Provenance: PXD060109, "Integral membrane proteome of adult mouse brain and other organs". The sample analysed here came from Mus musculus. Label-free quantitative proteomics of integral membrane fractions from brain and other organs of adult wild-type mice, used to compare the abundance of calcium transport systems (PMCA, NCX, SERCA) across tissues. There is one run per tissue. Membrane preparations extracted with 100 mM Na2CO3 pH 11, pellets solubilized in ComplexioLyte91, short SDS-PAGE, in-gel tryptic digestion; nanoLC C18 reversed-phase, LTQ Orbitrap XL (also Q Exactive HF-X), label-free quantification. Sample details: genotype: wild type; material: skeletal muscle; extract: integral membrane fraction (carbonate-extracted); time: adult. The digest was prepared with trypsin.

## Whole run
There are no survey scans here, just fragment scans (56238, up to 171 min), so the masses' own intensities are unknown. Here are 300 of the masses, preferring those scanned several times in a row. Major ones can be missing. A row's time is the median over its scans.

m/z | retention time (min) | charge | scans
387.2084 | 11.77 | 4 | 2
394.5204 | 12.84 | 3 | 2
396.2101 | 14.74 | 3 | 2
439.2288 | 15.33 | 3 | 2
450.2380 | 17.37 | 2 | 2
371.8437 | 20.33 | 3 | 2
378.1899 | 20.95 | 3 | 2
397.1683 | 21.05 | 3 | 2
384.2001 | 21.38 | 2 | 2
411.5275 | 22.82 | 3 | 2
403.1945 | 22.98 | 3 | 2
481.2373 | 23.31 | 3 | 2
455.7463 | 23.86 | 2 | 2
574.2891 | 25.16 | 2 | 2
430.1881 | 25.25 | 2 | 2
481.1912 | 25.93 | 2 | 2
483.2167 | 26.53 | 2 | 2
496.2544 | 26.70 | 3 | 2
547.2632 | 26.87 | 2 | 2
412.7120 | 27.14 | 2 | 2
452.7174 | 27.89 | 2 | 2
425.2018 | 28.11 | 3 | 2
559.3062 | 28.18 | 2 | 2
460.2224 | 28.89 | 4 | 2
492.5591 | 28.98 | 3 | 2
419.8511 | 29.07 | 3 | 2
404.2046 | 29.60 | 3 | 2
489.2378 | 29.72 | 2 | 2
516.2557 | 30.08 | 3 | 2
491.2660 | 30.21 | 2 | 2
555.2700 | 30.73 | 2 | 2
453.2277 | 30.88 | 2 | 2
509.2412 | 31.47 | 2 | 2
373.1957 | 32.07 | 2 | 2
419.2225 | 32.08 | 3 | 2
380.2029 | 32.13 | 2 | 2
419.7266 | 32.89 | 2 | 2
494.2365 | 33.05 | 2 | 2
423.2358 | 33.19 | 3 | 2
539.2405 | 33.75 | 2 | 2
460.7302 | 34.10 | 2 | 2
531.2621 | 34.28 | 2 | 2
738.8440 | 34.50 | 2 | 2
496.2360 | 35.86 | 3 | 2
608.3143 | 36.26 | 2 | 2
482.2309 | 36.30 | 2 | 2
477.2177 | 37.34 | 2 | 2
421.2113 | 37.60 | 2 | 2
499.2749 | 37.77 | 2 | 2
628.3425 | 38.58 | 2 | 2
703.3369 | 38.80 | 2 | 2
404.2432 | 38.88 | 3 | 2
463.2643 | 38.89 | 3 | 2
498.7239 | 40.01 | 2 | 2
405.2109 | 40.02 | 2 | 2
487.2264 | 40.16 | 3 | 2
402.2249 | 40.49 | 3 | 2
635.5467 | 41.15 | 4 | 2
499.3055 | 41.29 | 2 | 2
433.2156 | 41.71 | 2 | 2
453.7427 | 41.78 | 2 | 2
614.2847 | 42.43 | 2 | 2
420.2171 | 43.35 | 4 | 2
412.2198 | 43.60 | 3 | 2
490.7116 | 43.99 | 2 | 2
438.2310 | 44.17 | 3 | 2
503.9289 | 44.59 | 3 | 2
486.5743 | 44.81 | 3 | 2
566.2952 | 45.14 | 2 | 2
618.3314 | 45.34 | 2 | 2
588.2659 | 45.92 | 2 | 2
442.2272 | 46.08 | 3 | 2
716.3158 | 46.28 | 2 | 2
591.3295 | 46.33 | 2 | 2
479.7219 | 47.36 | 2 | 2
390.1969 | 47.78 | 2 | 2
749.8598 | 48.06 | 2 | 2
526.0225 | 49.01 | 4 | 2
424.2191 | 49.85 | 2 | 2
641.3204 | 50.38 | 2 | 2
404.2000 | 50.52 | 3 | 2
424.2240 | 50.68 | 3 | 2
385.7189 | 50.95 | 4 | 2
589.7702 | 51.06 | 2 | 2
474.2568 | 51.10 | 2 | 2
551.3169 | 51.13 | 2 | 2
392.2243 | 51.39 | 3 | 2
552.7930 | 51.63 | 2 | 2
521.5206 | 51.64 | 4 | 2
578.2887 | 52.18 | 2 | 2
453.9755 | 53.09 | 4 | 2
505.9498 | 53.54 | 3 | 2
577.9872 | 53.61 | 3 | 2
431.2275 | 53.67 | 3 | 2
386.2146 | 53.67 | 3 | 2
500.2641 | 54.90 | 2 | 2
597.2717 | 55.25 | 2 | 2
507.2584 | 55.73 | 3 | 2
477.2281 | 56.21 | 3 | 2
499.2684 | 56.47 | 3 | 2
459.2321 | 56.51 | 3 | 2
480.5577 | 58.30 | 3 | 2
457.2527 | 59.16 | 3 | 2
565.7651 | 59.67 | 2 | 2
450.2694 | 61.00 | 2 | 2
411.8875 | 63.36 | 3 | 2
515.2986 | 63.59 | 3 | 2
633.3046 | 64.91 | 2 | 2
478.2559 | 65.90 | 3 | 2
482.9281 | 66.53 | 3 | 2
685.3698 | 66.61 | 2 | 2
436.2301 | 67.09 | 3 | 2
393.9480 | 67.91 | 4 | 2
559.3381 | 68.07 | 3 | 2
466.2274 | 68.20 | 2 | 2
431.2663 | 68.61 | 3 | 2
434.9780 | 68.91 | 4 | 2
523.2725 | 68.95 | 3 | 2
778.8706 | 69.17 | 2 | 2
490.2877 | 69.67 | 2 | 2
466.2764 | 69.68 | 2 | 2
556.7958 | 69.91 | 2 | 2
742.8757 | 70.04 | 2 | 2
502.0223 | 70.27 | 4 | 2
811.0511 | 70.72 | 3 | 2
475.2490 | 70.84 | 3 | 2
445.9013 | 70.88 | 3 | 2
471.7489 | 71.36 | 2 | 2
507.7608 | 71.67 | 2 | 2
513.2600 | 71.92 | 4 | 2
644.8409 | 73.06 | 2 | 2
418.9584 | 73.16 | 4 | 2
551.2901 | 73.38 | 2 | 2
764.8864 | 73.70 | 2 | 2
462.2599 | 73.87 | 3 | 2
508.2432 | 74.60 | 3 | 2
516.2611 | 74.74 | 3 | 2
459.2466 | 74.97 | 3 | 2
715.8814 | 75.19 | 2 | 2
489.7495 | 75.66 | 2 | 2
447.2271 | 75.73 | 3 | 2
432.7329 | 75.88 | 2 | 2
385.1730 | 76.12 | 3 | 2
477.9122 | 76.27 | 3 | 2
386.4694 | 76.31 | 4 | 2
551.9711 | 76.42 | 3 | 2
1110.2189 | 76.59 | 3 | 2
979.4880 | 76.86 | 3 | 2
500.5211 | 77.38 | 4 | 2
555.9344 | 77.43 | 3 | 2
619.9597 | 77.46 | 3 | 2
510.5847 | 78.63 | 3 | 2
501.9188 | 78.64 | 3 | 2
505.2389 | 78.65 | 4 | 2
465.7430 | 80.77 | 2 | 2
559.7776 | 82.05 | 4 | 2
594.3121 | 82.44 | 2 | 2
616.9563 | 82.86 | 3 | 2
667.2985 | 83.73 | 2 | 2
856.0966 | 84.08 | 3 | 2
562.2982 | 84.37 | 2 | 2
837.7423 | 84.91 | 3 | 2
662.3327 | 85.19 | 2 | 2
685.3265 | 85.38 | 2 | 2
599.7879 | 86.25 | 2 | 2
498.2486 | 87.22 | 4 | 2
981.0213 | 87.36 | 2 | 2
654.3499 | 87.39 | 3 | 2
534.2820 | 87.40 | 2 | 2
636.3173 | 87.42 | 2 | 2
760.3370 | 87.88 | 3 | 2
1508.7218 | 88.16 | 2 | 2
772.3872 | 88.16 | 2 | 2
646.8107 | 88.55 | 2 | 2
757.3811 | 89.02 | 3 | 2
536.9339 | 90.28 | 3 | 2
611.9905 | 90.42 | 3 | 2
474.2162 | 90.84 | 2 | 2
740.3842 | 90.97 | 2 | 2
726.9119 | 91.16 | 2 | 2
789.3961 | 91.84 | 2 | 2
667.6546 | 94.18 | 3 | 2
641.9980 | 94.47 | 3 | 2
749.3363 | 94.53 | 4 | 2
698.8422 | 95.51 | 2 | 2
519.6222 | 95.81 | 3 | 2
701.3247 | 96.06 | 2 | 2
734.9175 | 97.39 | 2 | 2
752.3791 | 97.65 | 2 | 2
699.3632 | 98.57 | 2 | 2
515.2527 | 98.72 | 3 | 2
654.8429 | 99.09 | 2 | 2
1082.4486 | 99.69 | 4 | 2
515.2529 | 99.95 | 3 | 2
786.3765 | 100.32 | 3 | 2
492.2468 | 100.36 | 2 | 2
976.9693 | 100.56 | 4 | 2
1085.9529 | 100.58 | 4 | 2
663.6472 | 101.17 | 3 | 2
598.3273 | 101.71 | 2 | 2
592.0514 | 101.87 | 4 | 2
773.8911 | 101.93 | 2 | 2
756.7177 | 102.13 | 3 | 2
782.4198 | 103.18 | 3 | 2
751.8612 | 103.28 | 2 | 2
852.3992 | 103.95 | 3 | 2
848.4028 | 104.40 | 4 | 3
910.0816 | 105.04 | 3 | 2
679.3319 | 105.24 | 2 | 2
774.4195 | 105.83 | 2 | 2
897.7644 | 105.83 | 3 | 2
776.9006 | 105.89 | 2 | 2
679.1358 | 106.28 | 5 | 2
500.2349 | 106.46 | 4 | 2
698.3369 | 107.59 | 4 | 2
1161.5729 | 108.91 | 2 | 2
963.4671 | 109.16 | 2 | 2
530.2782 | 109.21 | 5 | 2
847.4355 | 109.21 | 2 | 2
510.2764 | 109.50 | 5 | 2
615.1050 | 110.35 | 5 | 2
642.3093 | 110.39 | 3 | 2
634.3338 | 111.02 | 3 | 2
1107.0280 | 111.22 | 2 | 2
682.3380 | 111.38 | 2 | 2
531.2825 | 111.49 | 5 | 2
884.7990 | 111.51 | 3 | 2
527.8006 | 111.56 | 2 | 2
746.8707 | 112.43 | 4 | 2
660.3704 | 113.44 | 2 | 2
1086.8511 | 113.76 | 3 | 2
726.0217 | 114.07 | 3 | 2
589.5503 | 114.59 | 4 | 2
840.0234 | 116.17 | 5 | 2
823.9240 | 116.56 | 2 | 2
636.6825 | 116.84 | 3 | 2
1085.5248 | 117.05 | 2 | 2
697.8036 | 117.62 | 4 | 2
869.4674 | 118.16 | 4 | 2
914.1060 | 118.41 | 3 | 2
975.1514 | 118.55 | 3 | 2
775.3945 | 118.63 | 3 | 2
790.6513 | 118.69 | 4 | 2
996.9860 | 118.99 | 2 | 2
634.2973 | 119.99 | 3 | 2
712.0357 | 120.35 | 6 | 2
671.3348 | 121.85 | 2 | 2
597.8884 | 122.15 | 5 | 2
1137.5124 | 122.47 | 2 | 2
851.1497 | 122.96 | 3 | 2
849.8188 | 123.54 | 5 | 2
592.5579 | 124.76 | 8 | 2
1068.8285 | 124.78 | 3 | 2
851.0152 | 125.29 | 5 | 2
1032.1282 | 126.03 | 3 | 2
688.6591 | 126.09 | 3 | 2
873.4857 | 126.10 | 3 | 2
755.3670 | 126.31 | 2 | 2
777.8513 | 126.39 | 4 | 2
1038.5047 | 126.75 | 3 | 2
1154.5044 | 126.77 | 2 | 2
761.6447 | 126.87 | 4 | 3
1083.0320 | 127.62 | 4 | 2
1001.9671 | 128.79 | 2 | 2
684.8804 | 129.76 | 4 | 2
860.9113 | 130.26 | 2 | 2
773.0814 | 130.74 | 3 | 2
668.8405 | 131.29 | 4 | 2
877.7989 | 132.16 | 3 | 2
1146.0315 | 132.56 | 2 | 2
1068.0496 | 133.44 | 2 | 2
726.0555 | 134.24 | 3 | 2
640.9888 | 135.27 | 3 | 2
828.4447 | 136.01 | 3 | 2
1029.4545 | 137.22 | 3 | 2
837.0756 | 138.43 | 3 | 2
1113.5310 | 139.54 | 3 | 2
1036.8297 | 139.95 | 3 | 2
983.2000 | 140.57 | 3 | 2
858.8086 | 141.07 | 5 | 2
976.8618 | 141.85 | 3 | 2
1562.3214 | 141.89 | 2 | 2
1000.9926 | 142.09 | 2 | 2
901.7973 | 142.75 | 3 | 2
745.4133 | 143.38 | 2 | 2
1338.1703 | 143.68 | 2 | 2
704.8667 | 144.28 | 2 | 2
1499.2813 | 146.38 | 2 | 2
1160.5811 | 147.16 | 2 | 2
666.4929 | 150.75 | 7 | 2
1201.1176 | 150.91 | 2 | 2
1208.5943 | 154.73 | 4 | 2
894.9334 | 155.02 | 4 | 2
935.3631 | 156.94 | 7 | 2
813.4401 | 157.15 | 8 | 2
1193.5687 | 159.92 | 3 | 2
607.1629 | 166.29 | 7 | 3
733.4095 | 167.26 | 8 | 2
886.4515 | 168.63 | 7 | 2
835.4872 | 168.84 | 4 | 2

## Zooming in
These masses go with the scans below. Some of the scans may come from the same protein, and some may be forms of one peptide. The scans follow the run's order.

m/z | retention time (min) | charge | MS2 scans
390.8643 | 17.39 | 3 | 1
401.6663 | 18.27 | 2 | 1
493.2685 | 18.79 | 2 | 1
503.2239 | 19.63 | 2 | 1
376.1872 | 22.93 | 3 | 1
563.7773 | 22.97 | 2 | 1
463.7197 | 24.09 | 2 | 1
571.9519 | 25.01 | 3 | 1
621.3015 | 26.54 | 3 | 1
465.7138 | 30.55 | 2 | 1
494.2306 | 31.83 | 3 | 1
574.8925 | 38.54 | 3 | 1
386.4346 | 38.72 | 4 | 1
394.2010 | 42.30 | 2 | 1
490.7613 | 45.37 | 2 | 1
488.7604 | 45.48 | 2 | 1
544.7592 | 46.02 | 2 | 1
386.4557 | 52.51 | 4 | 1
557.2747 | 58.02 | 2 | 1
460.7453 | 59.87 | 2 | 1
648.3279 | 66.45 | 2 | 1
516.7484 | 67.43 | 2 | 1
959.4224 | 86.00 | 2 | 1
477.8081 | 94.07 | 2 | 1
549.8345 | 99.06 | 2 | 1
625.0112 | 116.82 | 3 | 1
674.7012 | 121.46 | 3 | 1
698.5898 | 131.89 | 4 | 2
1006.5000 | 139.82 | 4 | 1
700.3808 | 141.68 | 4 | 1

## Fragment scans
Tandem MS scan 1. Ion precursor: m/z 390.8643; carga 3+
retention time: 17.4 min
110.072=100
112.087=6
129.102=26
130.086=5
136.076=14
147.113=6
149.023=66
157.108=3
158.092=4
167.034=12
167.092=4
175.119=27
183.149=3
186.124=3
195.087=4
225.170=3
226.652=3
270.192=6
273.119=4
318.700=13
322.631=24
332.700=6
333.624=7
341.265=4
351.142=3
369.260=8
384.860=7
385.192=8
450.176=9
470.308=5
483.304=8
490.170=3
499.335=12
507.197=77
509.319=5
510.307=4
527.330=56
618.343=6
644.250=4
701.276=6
Ions assigned: {"Imm-H": 110.072, "Imm-R-NH3": 112.087, "y1-H2O": 157.108, "y1-NH3": 158.092, "int GH-CO": 167.092, "y1": 175.119, "int GH": 195.087, "b4-H2O²⁺": 226.652, "b2": 270.192, "y2-NH3": 273.119, "y5²⁺": 322.631, "b6²⁺": 332.700, "a3": 341.265, "y6²⁺": 351.142, "b3": 369.260, "p-H2O³⁺": 384.860, "p-NH3³⁺": 385.192, "y3": 450.176, "b4": 470.308, "y4-NH3": 490.170, "a5": 499.335, "y4": 507.197, "b5-H2O": 509.319, "b5-NH3": 510.307, "b5": 527.330, "y5": 644.250, "y6": 701.276}
Proposed peptide: RLVTGHGC[Carbamidomethyl]DR
Chance of being right: 0.99

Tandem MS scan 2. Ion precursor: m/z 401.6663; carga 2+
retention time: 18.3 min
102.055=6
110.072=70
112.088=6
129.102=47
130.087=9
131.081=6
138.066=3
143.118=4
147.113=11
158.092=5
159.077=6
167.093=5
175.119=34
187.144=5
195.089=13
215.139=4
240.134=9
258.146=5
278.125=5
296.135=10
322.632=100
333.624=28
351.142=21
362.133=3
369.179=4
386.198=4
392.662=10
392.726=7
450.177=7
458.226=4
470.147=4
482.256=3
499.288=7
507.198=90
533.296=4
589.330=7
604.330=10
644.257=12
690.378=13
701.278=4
Compared with scan 1, this peptide measures about 368.25 Da lighter. The peaks in common include scan 1's y1, y3, y4, y5, y5²⁺, y6 and y6²⁺. Shifted by that mass: scan 1's b5 to 159.077 (b2 here).
Ions assigned: {"Imm-H": 110.072, "Imm-R-NH3": 112.088, "a2": 131.081, "y1-NH3": 158.092, "b2": 159.077, "int GH-CO": 167.093, "y1": 175.119, "int GH": 195.089, "b3-H2O": 278.125, "b3": 296.135, "y5²⁺": 322.632, "y6²⁺": 351.142, "p-H2O²⁺": 392.662, "y3": 450.177, "int HGC[Carbamidomethyl]D": 470.147, "y4": 507.198, "y5": 644.257, "y6": 701.278}
Proposed peptide: TGHGC[Carbamidomethyl]DR
Chance of being right: 0.99

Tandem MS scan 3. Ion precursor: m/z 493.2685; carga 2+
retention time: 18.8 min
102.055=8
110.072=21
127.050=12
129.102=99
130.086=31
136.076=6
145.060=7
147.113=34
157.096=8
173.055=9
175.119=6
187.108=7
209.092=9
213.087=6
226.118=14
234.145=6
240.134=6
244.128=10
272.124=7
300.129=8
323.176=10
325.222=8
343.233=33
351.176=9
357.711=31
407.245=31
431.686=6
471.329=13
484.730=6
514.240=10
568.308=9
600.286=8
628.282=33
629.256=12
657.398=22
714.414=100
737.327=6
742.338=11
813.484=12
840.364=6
Ions assigned: {"Imm-E": 102.055, "y1-H2O": 129.102, "y1-NH3": 130.086, "a2": 145.060, "y1": 147.113, "int VG": 157.096, "b2": 173.055, "a3": 244.128, "b3": 272.124, "y3-H2O": 325.222, "y3": 343.233, "y7²⁺": 357.711, "y8²⁺": 407.245, "y4": 471.329, "y6": 657.398, "y7": 714.414, "y8": 813.484}
Proposed peptide: GDVGGEKPVK
Chance of being right: 0.99

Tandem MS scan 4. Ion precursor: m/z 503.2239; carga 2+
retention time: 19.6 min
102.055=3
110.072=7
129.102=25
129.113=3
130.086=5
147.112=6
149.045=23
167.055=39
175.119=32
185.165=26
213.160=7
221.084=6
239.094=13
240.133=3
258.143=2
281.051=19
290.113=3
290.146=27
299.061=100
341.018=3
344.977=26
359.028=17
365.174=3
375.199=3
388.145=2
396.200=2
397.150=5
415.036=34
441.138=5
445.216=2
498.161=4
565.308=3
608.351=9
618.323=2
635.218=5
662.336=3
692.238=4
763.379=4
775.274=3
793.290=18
Ions assigned: {"Imm-H": 110.072, "Imm-R": 129.113, "y1": 175.119, "a2": 185.165, "b2": 213.160, "int VTG-H2O": 240.133, "int VTG": 258.143, "y2": 290.146, "y7-H2O²⁺": 388.145, "y7²⁺": 397.150, "y3": 441.138, "y4": 498.161, "b6": 565.308, "y5": 635.218, "y6": 692.238, "y7-H2O": 775.274, "y7": 793.290}
Proposed peptide: LVTGHGC[Trioxidation]DR
Chance of being right: 0.90

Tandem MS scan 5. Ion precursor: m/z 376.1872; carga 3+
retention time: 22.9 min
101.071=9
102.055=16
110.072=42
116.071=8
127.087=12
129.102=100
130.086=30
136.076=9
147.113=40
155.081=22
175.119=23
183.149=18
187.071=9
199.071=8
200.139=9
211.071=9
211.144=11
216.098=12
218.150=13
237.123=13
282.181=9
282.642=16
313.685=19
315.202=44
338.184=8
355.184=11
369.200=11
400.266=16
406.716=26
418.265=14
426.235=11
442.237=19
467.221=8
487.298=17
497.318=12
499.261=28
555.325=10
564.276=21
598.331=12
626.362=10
Ions assigned: {"Imm-E": 102.055, "Imm-H": 110.072, "y1-H2O": 129.102, "y1-NH3": 130.086, "y1": 147.113, "a2": 216.098, "y6²⁺": 313.685, "y7-H2O²⁺": 369.200, "y8²⁺": 406.716, "y4": 418.265, "y9²⁺": 442.237, "y5": 555.325, "y6": 626.362}
Proposed peptide: NEAGEAHASIK
Chance of being right: 0.99

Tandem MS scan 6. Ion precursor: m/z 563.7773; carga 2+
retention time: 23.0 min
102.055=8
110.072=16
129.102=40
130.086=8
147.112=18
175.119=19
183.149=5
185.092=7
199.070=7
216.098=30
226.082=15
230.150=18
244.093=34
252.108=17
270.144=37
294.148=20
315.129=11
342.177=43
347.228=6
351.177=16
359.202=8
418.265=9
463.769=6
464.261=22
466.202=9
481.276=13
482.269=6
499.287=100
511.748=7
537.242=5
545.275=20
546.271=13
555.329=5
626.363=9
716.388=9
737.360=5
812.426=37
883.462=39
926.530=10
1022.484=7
Same neutral mass as scan 5, at another charge and at about the same time. The peaks in common include scan 5's y1, y4, y5 and y6.
Ions assigned: {"Imm-E": 102.055, "Imm-H": 110.072, "y1-H2O": 129.102, "y1-NH3": 130.086, "y1": 147.112, "a2": 216.098, "b2-H2O": 226.082, "b2": 244.093, "b3": 315.129, "y3": 347.228, "y4": 418.265, "y5": 555.329, "y6": 626.363, "y8": 812.426, "y9": 883.462}
Proposed peptide: NEAGEAHASIK
Chance of being right: 0.99

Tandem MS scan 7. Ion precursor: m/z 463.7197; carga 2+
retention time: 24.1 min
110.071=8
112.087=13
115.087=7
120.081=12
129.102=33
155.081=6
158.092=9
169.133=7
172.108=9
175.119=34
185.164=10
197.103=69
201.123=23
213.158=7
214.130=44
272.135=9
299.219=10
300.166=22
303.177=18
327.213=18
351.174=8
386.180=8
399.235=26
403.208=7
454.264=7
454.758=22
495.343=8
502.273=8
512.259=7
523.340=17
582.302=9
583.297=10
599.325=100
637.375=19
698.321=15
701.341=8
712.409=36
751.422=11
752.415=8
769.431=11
Ions assigned: {"Imm-H": 110.071, "Imm-R-NH3": 112.087, "y1-NH3": 158.092, "y1": 175.119, "a2": 201.123, "y4": 512.259, "y5": 583.297, "y6": 698.321}
Proposed peptide: DLDAAHER
Chance of being right: 0.90

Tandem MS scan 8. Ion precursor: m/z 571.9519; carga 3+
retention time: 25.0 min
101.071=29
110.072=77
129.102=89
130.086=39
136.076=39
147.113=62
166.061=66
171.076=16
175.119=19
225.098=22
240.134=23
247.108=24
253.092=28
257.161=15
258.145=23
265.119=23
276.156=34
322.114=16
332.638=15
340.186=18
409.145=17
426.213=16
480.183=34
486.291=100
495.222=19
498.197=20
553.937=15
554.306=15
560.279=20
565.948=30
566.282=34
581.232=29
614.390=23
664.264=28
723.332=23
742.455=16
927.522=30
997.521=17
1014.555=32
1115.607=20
Ions assigned: {"Imm-Q": 101.071, "Imm-H": 110.072, "y1-H2O": 129.102, "y1-NH3": 130.086, "y1": 147.113, "b1": 166.061, "a2": 225.098, "b2": 253.092, "int QK": 257.161, "y2-H2O": 258.145, "y2": 276.156, "b3-H2O": 322.114, "int PLE": 340.186, "b4-H2O": 409.145, "b5-H2O": 480.183, "y4": 486.291, "b5": 498.197, "p-H2O³⁺": 565.948, "p-NH3³⁺": 566.282, "b6-H2O": 581.232, "y5": 614.390, "y6": 742.455, "y8": 927.522, "y9-NH3": 997.521, "y9": 1014.555, "y10": 1115.607}
Proposed peptide: [Formyl]-HSSSATTSGQQKPLEK
Chance of being right: 0.85
Runners-up: another sequence or form - 0.15

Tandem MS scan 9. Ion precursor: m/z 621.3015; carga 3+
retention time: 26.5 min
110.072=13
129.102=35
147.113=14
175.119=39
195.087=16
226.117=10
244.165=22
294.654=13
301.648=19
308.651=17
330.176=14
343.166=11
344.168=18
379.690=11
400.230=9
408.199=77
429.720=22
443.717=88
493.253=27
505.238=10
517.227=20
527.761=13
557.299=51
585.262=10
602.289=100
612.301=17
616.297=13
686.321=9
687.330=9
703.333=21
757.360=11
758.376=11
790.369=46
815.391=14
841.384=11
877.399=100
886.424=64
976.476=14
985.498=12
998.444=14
Ions assigned: {"Imm-H": 110.072, "y1": 175.119, "b2": 195.087, "y5²⁺": 301.648, "b6²⁺": 308.651, "y6-H2O²⁺": 343.166, "b7²⁺": 344.168, "b8²⁺": 379.690, "b9²⁺": 408.199, "b10²⁺": 443.717, "b11²⁺": 493.253, "y4": 505.238, "b5": 517.227, "b12-H2O²⁺": 527.761, "y5-NH3": 585.262, "y5": 602.289, "b6": 616.297, "y6-NH3": 686.321, "b7": 687.330, "y6": 703.333, "b8": 758.376, "y7": 790.369, "b9": 815.391, "y8": 877.399, "b10": 886.424, "y9": 976.476, "b11": 985.498}
Proposed peptide: GHQGHVAAGAVSSTPSNER
Chance of being right: 0.99

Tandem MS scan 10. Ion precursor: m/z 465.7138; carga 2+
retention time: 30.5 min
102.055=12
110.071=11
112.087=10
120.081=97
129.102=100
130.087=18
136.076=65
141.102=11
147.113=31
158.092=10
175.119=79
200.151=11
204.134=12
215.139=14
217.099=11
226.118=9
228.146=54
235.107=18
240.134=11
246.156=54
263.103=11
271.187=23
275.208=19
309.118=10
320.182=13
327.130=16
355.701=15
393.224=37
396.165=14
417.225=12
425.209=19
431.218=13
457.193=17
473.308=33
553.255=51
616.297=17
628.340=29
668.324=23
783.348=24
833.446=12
Ions assigned: {"Imm-F": 120.081, "y1-H2O": 129.102, "y1-NH3": 130.087, "Imm-Y": 136.076, "y1": 147.113, "a2": 235.107, "b2": 263.103, "y2": 275.208, "y5": 668.324, "y6": 783.348}
Proposed peptide: FDYDDKK
Chance of being right: 0.99

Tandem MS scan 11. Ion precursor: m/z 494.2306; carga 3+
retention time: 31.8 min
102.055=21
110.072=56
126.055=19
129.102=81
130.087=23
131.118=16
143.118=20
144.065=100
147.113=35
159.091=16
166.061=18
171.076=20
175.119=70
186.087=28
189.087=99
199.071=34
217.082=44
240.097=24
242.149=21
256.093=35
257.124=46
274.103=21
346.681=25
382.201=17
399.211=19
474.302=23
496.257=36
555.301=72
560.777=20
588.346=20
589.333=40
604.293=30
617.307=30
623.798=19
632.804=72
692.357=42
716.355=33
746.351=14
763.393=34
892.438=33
Ions assigned: {"Imm-E": 102.055, "Imm-H": 110.072, "y1": 175.119, "a2": 189.087, "b2-H2O": 199.071, "b2": 217.082, "b3-H2O": 256.093, "b3": 274.103, "y6²⁺": 346.681, "y7²⁺": 382.201, "y3": 399.211, "y9²⁺": 496.257, "y5": 555.301, "y10²⁺": 560.777, "y11²⁺": 604.293, "y12-H2O²⁺": 623.798, "y12²⁺": 632.804, "y6": 692.357, "y7": 763.393, "y8": 892.438}
Proposed peptide: DTGSEVEAHGVSHR
Chance of being right: 0.99

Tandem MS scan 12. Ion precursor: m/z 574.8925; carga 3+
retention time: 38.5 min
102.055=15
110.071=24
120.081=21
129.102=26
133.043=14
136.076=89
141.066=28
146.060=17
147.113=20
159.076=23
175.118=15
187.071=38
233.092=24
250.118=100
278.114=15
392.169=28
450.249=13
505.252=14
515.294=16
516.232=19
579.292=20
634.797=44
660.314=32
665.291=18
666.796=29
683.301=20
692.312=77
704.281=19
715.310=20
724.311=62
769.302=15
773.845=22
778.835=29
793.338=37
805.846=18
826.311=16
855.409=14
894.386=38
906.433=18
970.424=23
Ions assigned: {"Imm-E": 102.055, "Imm-H": 110.071, "Imm-C(cam)": 133.043, "a2": 159.076, "y1": 175.118, "b2": 187.071, "y3": 392.169, "y4": 505.252, "y9²⁺": 516.232, "y5": 665.291, "y12²⁺": 704.281, "y7": 793.338, "y14²⁺": 826.311, "y8": 894.386}
Proposed peptide: ADEC[Carbamidomethyl]DTHTGAC[Carbamidomethyl]LGC[Carbamidomethyl]R
Chance of being right: 0.99

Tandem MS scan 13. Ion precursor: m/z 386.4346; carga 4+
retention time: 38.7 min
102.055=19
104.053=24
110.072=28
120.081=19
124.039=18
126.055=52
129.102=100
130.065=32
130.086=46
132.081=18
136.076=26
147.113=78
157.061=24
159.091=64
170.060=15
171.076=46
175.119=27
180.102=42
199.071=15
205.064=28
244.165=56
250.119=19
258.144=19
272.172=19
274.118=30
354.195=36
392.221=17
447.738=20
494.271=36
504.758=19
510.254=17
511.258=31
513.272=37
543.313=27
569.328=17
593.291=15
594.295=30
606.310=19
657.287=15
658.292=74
Ions assigned: {"a1": 102.055, "Imm-H": 110.072, "y1-H2O": 129.102, "y1-NH3": 130.086, "y1": 147.113, "Imm-W": 159.091, "b2-H2O": 199.071, "y2-H2O": 258.144, "y6²⁺": 392.221, "y7-NH3²⁺": 447.738, "y8-NH3²⁺": 504.758, "y8²⁺": 513.272, "y9²⁺": 606.310}
Proposed peptide: ESDWNQHKELEK
Chance of being right: 0.90

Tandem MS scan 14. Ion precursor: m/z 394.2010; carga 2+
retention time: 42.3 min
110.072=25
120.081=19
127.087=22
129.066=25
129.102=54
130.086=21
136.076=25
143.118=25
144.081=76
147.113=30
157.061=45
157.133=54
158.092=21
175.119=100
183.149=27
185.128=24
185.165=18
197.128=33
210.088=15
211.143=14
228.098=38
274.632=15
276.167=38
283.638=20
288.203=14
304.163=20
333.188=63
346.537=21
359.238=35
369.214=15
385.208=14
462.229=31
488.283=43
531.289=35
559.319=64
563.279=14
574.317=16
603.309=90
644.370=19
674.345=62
Ions assigned: {"y1-NH3": 158.092, "y1": 175.119, "a2": 197.128, "y2": 276.167, "y3": 333.188, "y4": 462.229, "y5": 563.279}
Proposed peptide: [Gln->pyro-Glu]-QLTEGTR
Chance of being right: 0.99

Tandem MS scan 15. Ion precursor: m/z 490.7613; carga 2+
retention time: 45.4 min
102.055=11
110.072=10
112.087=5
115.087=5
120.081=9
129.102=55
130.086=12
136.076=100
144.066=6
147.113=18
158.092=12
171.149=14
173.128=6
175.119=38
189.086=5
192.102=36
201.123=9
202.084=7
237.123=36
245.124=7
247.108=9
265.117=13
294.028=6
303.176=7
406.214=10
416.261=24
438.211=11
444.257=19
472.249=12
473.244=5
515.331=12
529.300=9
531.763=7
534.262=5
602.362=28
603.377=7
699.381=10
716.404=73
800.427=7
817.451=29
Ions assigned: {"Imm-R-NH3": 112.087, "Imm-Y": 136.076, "y1-NH3": 158.092, "y1": 175.119, "a2": 237.123, "b2-H2O": 247.108, "b2": 265.117, "y2": 303.176, "y3": 416.261, "y4": 515.331, "y5": 602.362, "y6-NH3": 699.381, "y6": 716.404, "y7-NH3": 800.427, "y7": 817.451}
Proposed peptide: YTNSVLQR
Chance of being right: 0.99

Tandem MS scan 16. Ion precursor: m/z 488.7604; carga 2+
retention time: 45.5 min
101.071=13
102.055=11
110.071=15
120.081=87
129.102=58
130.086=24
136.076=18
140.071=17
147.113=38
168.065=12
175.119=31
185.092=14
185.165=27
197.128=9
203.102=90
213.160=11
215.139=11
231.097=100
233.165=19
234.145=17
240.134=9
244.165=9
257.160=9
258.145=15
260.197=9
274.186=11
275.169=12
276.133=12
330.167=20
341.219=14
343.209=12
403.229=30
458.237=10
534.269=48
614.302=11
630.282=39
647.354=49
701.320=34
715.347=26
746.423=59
Ions assigned: {"Imm-Q": 101.071, "Imm-E": 102.055, "y1-H2O": 129.102, "y1-NH3": 130.086, "y1": 147.113, "int VL-CO": 185.165, "a2": 203.102, "int VL": 213.160, "b2": 231.097, "y2-H2O": 257.160, "y2-NH3": 258.145, "y2": 275.169, "b3": 330.167, "y4": 403.229, "y5": 534.269, "y6": 647.354, "y7": 746.423}
Proposed peptide: TEVLMGAQK
Chance of being right: 0.99

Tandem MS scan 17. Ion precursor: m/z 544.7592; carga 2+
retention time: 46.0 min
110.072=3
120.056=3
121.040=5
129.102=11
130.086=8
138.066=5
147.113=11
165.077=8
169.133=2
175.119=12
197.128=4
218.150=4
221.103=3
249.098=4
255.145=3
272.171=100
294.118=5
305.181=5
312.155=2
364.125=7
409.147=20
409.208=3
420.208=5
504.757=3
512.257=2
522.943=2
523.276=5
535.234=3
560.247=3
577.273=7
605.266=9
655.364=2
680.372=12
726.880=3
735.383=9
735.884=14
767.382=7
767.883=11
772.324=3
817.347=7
Ions assigned: -
Proposed peptide: unknown

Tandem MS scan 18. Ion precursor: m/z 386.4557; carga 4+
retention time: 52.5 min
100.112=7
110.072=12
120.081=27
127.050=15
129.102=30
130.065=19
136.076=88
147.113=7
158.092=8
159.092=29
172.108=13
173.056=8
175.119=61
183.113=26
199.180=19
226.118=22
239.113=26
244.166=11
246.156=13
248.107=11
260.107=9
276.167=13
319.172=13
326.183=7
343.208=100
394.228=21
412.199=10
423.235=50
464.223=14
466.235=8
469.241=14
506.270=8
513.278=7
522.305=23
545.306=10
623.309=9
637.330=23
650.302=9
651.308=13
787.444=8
Ions assigned: {"Imm-H": 110.072, "Imm-F": 120.081, "y1-NH3": 158.092, "y1": 175.119, "y3": 319.172, "y4": 466.235}
Proposed peptide: EVLLNHKNEFSGR
Chance of being right: 0.90
Further peaks fit a co-eluting peptide: GDAKPPAVFTR/3 at m/z 386.88, with b2 173.056, y2 276.167, y3 423.235, b5 469.241, y4 522.305, b7 637.330, y7 787.444

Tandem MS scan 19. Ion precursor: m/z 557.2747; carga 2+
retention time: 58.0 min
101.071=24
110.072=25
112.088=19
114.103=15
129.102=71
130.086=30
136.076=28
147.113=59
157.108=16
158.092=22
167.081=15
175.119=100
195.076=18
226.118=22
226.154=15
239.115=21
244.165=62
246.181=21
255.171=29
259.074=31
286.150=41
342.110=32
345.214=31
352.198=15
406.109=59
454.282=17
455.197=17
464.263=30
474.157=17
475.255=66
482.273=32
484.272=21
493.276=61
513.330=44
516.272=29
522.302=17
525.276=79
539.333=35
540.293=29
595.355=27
Ions assigned: {"Imm-Q": 101.071, "Imm-H": 110.072, "y1-H2O": 129.102, "y1-NH3": 130.086, "y1": 147.113, "b2-CH4SO": 195.076, "y2-H2O": 226.154, "y2": 244.165, "b2": 259.074, "b3-CH4SO": 342.110, "y3": 345.214, "int IHT": 352.198, "b3": 406.109, "b4-CH4SO": 455.197, "y4-H2O": 464.263, "y4": 482.273, "p-CH4SO²⁺": 525.276, "y5": 595.355}
Proposed peptide: [Gln->pyro-Glu]-QM[Oxidation]M[Oxidation]LIHTPK
Chance of being right: 0.99

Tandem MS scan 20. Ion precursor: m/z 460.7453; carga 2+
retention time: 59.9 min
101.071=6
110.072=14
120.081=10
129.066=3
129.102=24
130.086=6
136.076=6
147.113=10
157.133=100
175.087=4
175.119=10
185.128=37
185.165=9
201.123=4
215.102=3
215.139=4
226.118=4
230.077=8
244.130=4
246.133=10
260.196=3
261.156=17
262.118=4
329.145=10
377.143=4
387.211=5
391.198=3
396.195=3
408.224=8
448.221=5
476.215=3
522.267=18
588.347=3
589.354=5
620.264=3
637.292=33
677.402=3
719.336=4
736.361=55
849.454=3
Ions assigned: {"Imm-F": 120.081, "y1-H2O": 129.102, "y1-NH3": 130.086, "y1": 147.113, "a2": 157.133, "b2": 185.128, "int VD": 215.102, "int DN": 230.077, "y2-NH3": 244.130, "y2": 261.156, "int NF": 262.118, "int VDN": 329.145, "int DNF": 377.143, "y3-NH3": 391.198, "y3": 408.224, "int VDNF": 476.215, "y4": 522.267, "y5-NH3": 620.264, "y5": 637.292, "y6-NH3": 719.336, "y6": 736.361, "y7": 849.454}
Proposed peptide: ALVDNFNK
Chance of being right: 0.99

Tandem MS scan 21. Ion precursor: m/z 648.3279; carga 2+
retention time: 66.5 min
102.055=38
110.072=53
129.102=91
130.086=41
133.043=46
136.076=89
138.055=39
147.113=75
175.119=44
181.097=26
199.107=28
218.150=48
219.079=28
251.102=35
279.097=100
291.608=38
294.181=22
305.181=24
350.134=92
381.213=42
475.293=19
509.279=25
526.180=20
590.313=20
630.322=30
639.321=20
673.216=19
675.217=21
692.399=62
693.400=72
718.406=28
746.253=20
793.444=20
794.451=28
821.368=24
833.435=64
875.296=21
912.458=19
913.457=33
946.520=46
Ions assigned: {"y1-H2O": 129.102, "y1-NH3": 130.086, "Imm-Y": 136.076, "y1": 147.113, "y2": 218.150, "a2": 251.102, "b2": 279.097, "y3": 305.181, "b3": 350.134, "y10²⁺": 509.279, "y6": 590.313, "p-H2O²⁺": 639.321, "y7": 718.406, "b7": 821.368, "y8": 833.435, "y9": 946.520}
Proposed peptide: [Formyl]-SYALDKDVASAK
Chance of being right: 0.75
Runners-up: S[Formyl]YALDKDVASAK - 0.15
Positional isomers that this scan does not fully resolve.

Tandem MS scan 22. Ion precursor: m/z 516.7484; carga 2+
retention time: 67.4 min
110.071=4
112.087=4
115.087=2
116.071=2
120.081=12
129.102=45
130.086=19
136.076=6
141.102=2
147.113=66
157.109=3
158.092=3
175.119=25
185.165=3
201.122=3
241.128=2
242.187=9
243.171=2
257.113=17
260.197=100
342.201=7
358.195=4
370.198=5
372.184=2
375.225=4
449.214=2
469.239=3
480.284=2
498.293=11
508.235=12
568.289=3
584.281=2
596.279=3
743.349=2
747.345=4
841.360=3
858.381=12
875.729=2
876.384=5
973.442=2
Ions assigned: {"Imm-R-NH3": 112.087, "Imm-F": 120.081, "Imm-Y": 136.076, "y1-H2O": 157.109, "y1-NH3": 158.092, "y1": 175.119, "b3": 449.214, "p-NH3²⁺": 508.235, "a4": 568.289, "y4": 584.281, "b4": 596.279, "b5": 743.349, "y5": 747.345, "b6": 858.381, "y6": 876.384}
Proposed peptide: REYFFDR
Chance of being right: 0.99

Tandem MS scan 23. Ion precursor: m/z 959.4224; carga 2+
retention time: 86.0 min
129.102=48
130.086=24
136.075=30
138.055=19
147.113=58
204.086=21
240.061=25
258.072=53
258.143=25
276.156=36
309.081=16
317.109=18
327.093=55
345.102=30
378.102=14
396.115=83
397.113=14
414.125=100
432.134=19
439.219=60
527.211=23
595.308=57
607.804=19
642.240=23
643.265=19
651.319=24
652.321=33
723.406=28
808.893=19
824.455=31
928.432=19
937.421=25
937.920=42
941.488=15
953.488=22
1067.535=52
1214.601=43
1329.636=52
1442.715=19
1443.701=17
Ions assigned: -
Proposed peptide: no confident match

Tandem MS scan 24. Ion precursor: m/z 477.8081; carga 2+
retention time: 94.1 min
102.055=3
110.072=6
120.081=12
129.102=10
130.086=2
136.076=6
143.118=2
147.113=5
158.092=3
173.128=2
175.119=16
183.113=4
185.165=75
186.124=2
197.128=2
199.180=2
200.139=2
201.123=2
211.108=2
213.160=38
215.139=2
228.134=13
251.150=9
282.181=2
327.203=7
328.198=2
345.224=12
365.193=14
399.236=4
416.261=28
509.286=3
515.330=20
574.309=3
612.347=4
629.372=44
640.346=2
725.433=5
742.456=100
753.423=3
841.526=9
Ions assigned: {"y1-NH3": 158.092, "y1": 175.119, "a2": 185.165, "int LN-CO": 200.139, "b2": 213.160, "int LN": 228.134, "int VLN": 327.203, "y3-NH3": 328.198, "y3": 345.224, "y4-NH3": 399.236, "y4": 416.261, "y5": 515.330, "y6-NH3": 612.347, "y6": 629.372, "y7-NH3": 725.433, "y7": 742.456, "y8": 841.526}
Proposed peptide: LVLNVAGLR
Chance of being right: 0.99

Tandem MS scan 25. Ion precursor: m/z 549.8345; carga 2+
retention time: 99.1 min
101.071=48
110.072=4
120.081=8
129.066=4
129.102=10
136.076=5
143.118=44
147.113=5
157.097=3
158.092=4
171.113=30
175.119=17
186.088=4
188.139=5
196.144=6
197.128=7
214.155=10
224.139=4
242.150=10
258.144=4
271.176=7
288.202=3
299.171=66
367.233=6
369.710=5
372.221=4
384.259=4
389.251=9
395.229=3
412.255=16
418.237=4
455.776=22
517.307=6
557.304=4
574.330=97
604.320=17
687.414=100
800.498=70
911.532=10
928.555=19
Ions assigned: {"Imm-Q": 101.071, "a2": 143.118, "y1-NH3": 158.092, "b2": 171.113, "y1": 175.119, "int GQ": 186.088, "int LQ-CO": 214.155, "int LQ": 242.150, "a3": 271.176, "y2": 288.202, "b3": 299.171, "y3-NH3": 372.221, "a4": 384.259, "y3": 389.251, "b4-NH3": 395.229, "b4": 412.255, "y8-H2O²⁺": 455.776, "y4": 517.307, "y5-NH3": 557.304, "y5": 574.330, "y6": 687.414, "y7": 800.498, "y8-NH3": 911.532, "y8": 928.555}
Proposed peptide: GLQILGQTLR
Chance of being right: 0.99

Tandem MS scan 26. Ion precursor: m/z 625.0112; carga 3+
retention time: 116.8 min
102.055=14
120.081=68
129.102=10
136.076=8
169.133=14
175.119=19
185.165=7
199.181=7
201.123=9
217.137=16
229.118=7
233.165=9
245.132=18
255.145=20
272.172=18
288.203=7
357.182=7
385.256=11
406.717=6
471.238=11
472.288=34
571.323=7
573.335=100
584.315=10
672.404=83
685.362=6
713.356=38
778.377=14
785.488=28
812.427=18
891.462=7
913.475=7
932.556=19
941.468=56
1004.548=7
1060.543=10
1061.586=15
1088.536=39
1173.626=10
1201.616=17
Ions assigned: {"Imm-E": 102.055, "Imm-F": 120.081, "y1": 175.119, "int VT": 201.123, "int EV": 229.118, "y2-NH3": 255.145, "y2": 272.172, "b6²⁺": 357.182, "y3": 385.256, "b7²⁺": 406.717, "b8²⁺": 471.238, "y4": 472.288, "y5": 573.335, "b5": 584.315, "y6": 672.404, "a6": 685.362, "b6": 713.356, "y7": 785.488, "b7": 812.427, "a8": 913.475, "y8": 932.556, "b8": 941.468, "a9": 1060.543, "b9": 1088.536, "a10": 1173.626, "b10": 1201.616}
Proposed peptide: LREGQEVEFLVTSLPR
Chance of being right: 0.99

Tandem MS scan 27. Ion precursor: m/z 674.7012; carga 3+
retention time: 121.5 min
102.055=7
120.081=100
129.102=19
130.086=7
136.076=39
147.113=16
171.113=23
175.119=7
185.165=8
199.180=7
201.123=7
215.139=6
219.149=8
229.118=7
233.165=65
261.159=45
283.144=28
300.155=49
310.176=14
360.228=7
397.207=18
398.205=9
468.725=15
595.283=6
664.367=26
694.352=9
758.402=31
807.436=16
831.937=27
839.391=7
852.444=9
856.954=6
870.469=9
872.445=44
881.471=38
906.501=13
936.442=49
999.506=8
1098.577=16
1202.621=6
Ions assigned: {"Imm-E": 102.055, "Imm-F": 120.081, "y1-H2O": 129.102, "y1-NH3": 130.086, "Imm-Y": 136.076, "y1": 147.113, "int GI": 171.113, "int IS": 201.123, "a2": 233.165, "b2": 261.159, "y2": 310.176, "b3": 360.228, "y3": 397.207, "y6": 664.367, "y13²⁺": 758.402, "y14²⁺": 831.937, "y15²⁺": 881.471, "y8": 906.501}
Proposed peptide: FLVFPRPVC[Carbamidomethyl]LEPGISYK
Chance of being right: 0.99

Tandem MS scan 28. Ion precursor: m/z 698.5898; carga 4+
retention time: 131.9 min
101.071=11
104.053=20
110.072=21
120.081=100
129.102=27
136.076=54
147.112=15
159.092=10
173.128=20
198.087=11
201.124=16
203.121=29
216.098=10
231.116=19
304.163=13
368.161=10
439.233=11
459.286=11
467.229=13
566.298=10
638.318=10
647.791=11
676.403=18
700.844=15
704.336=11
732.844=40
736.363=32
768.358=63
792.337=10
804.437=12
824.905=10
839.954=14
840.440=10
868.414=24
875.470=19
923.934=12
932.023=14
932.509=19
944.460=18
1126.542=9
Ions assigned: {"Imm-Q": 101.071, "Imm-M": 104.053, "Imm-H": 110.072, "Imm-F": 120.081, "a2": 129.102, "Imm-Y": 136.076, "y1": 147.112, "int SI-CO": 173.128, "int NT-H2O": 198.087, "int SI": 201.124, "int NT": 216.098, "b3": 304.163, "int GFY": 368.161, "a4": 439.233, "b4": 467.229, "b5": 566.298, "y5": 638.318, "y10²⁺": 647.791, "y12-CH4SO²⁺": 700.844, "y11²⁺": 704.336, "y12²⁺": 732.844, "y13-CH4SO²⁺": 736.363, "y13²⁺": 768.358, "y14²⁺": 824.905, "y15²⁺": 868.414, "y16-NH3²⁺": 923.934}
Proposed peptide: VGFYVNTFQSIAGLEENFHKEM[Oxidation]SK
Chance of being right: 0.90

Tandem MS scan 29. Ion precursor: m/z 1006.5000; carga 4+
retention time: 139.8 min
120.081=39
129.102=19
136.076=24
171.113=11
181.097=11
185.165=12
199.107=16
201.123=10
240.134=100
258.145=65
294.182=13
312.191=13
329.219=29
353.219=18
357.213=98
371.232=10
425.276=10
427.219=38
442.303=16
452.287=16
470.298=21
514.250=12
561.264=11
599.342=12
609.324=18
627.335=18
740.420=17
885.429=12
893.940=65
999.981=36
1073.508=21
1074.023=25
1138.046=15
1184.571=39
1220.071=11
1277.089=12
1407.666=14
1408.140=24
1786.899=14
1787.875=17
Ions assigned: {"Imm-F": 120.081, "y1-H2O": 129.102, "Imm-Y": 136.076, "int PT-CO": 171.113, "int PT-H2O": 181.097, "int PT": 199.107, "int TV": 201.123, "b3-H2O": 240.134, "b3": 258.145, "int IPT-H2O": 294.182, "int IPT": 312.191, "a4": 329.219, "b4": 357.213, "int IPTL": 425.276, "int PTLD": 427.219, "a5": 442.303, "b5-H2O": 452.287, "b5": 470.298, "int PTLDS": 514.250, "y5": 561.264, "int PTLDSL": 627.335, "y15-NH3²⁺": 885.429, "y15²⁺": 893.940, "y17²⁺": 999.981, "y18²⁺": 1073.508, "y19²⁺": 1138.046, "y10": 1184.571, "y15": 1786.899}
Proposed peptide: GTVVIPTLDSLLFDNYEFPDPETFKPEHFLNENGK
Chance of being right: 0.90

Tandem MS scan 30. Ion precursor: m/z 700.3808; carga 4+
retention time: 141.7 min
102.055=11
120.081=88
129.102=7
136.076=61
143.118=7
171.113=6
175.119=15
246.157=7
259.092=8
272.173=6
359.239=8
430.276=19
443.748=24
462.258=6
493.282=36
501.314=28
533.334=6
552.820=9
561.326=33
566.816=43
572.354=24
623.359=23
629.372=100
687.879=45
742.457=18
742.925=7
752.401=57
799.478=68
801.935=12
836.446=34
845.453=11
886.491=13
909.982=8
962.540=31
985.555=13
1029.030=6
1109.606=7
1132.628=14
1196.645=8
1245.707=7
Ions assigned: {"Imm-E": 102.055, "Imm-F": 120.081, "Imm-Y": 136.076, "int GL-CO": 143.118, "int GL": 171.113, "y1": 175.119, "y2": 246.157, "int EE": 259.092, "y3": 359.239, "y4": 430.276, "b8²⁺": 443.748, "b4": 462.258, "b9²⁺": 493.282, "y5": 501.314, "a5": 533.334, "b5": 561.326, "b10²⁺": 566.816, "y6": 572.354, "b11²⁺": 623.359, "y7": 629.372, "b12²⁺": 687.879, "y8": 742.457, "b13²⁺": 752.401, "y9": 799.478, "b14²⁺": 801.935, "b15-H2O²⁺": 836.446, "b15²⁺": 845.453, "b8": 886.491, "b16-H2O²⁺": 909.982, "y10": 962.540, "b9": 985.555, "b18²⁺": 1029.030, "y11": 1109.606, "b10": 1132.628, "y12": 1196.645, "b11": 1245.707}
Proposed peptide: RPAHVPLDVFLEEVSFYGLGAAALAR
Chance of being right: 0.99

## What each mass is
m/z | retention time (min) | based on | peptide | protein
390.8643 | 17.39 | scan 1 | RLVTGHGC[Carbamidomethyl]DR | Lamb2
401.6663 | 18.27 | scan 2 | TGHGC[Carbamidomethyl]DR | Lamb2
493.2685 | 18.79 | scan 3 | GDVGGEKPVK | Synm
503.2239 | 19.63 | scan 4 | LVTGHGC[Trioxidation]DR | Lamb2
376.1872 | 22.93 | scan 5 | NEAGEAHASIK | Mybpc1
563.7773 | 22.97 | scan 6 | NEAGEAHASIK | Mybpc1
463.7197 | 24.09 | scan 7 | DLDAAHER | Synm
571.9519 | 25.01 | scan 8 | [Formyl]-HSSSATTSGQQKPLEK | Synm
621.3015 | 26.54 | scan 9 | GHQGHVAAGAVSSTPSNER | Synm
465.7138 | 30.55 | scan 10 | FDYDDKK | Cyp2e1
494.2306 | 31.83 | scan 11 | DTGSEVEAHGVSHR | Synm
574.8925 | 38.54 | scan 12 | ADEC[Carbamidomethyl]DTHTGAC[Carbamidomethyl]LGC[Carbamidomethyl]R | Lamb2
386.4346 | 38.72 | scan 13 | ESDWNQHKELEK | Bin1
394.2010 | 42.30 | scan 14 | [Gln->pyro-Glu]-QLTEGTR | Bin1
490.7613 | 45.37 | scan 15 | YTNSVLQR | Synm
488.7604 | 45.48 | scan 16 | TEVLMGAQK | Lamb2
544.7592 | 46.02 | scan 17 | unknown | -
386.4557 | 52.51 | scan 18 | EVLLNHKNEFSGR | Cyp2e1
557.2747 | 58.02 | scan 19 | [Gln->pyro-Glu]-QM[Oxidation]M[Oxidation]LIHTPK | Mtatp6
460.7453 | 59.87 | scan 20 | ALVDNFNK | Creld1
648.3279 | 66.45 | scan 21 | [Formyl]-SYALDKDVASAK (site uncertain) | Lrpprc
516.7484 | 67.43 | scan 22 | REYFFDR | Kcna7
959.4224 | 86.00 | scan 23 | unknown | -
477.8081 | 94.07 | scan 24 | LVLNVAGLR | Kcna7
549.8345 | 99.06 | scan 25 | GLQILGQTLR | Kcna7
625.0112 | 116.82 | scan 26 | LREGQEVEFLVTSLPR | Lamb2
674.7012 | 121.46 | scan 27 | FLVFPRPVC[Carbamidomethyl]LEPGISYK | Lamb2
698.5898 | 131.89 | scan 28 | VGFYVNTFQSIAGLEENFHKEM[Oxidation]SK | Bin1
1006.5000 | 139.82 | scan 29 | GTVVIPTLDSLLFDNYEFPDPETFKPEHFLNENGK | Cyp2e1
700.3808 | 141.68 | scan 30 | RPAHVPLDVFLEEVSFYGLGAAALAR | Kcna7

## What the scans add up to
- Scans 1, 2, 4, 12, 16, 26 and 27: 7 peptides of Laminin subunit beta-2 (Lamb2, Q61292). These scans cover residues 498-507, 605-620, 677-693, 884-898 and 1369-1377 of its 1799 residues.
- Scans 3, 7, 8, 9, 11 and 15: 6 peptides of Synemin (Synm, Q70IV5). These scans cover residues 143-150, 344-351, 403-418, 475-493, 881-890 and 1468-1481 of its 1561 residues.
- Scans 10, 18 and 29: 3 peptides of Cytochrome P450 2E1 (Cyp2e1, Q05421). These scans cover residues 88-100, 189-195 and 386-420 of its 493 residues.
- Scans 13, 14 and 28: 3 peptides of Myc box-dependent-interacting protein 1 (Bin1, O08539). These scans cover residues 54-60, 235-258 and 563-574 of its 588 residues.
- Scans 22, 24, 25 and 30: 4 peptides of Potassium voltage-gated channel subfamily A member 7 (Kcna7, Q17ST2). These scans cover residues 47-55, 86-92, 112-137 and 330-339 of its 489 residues.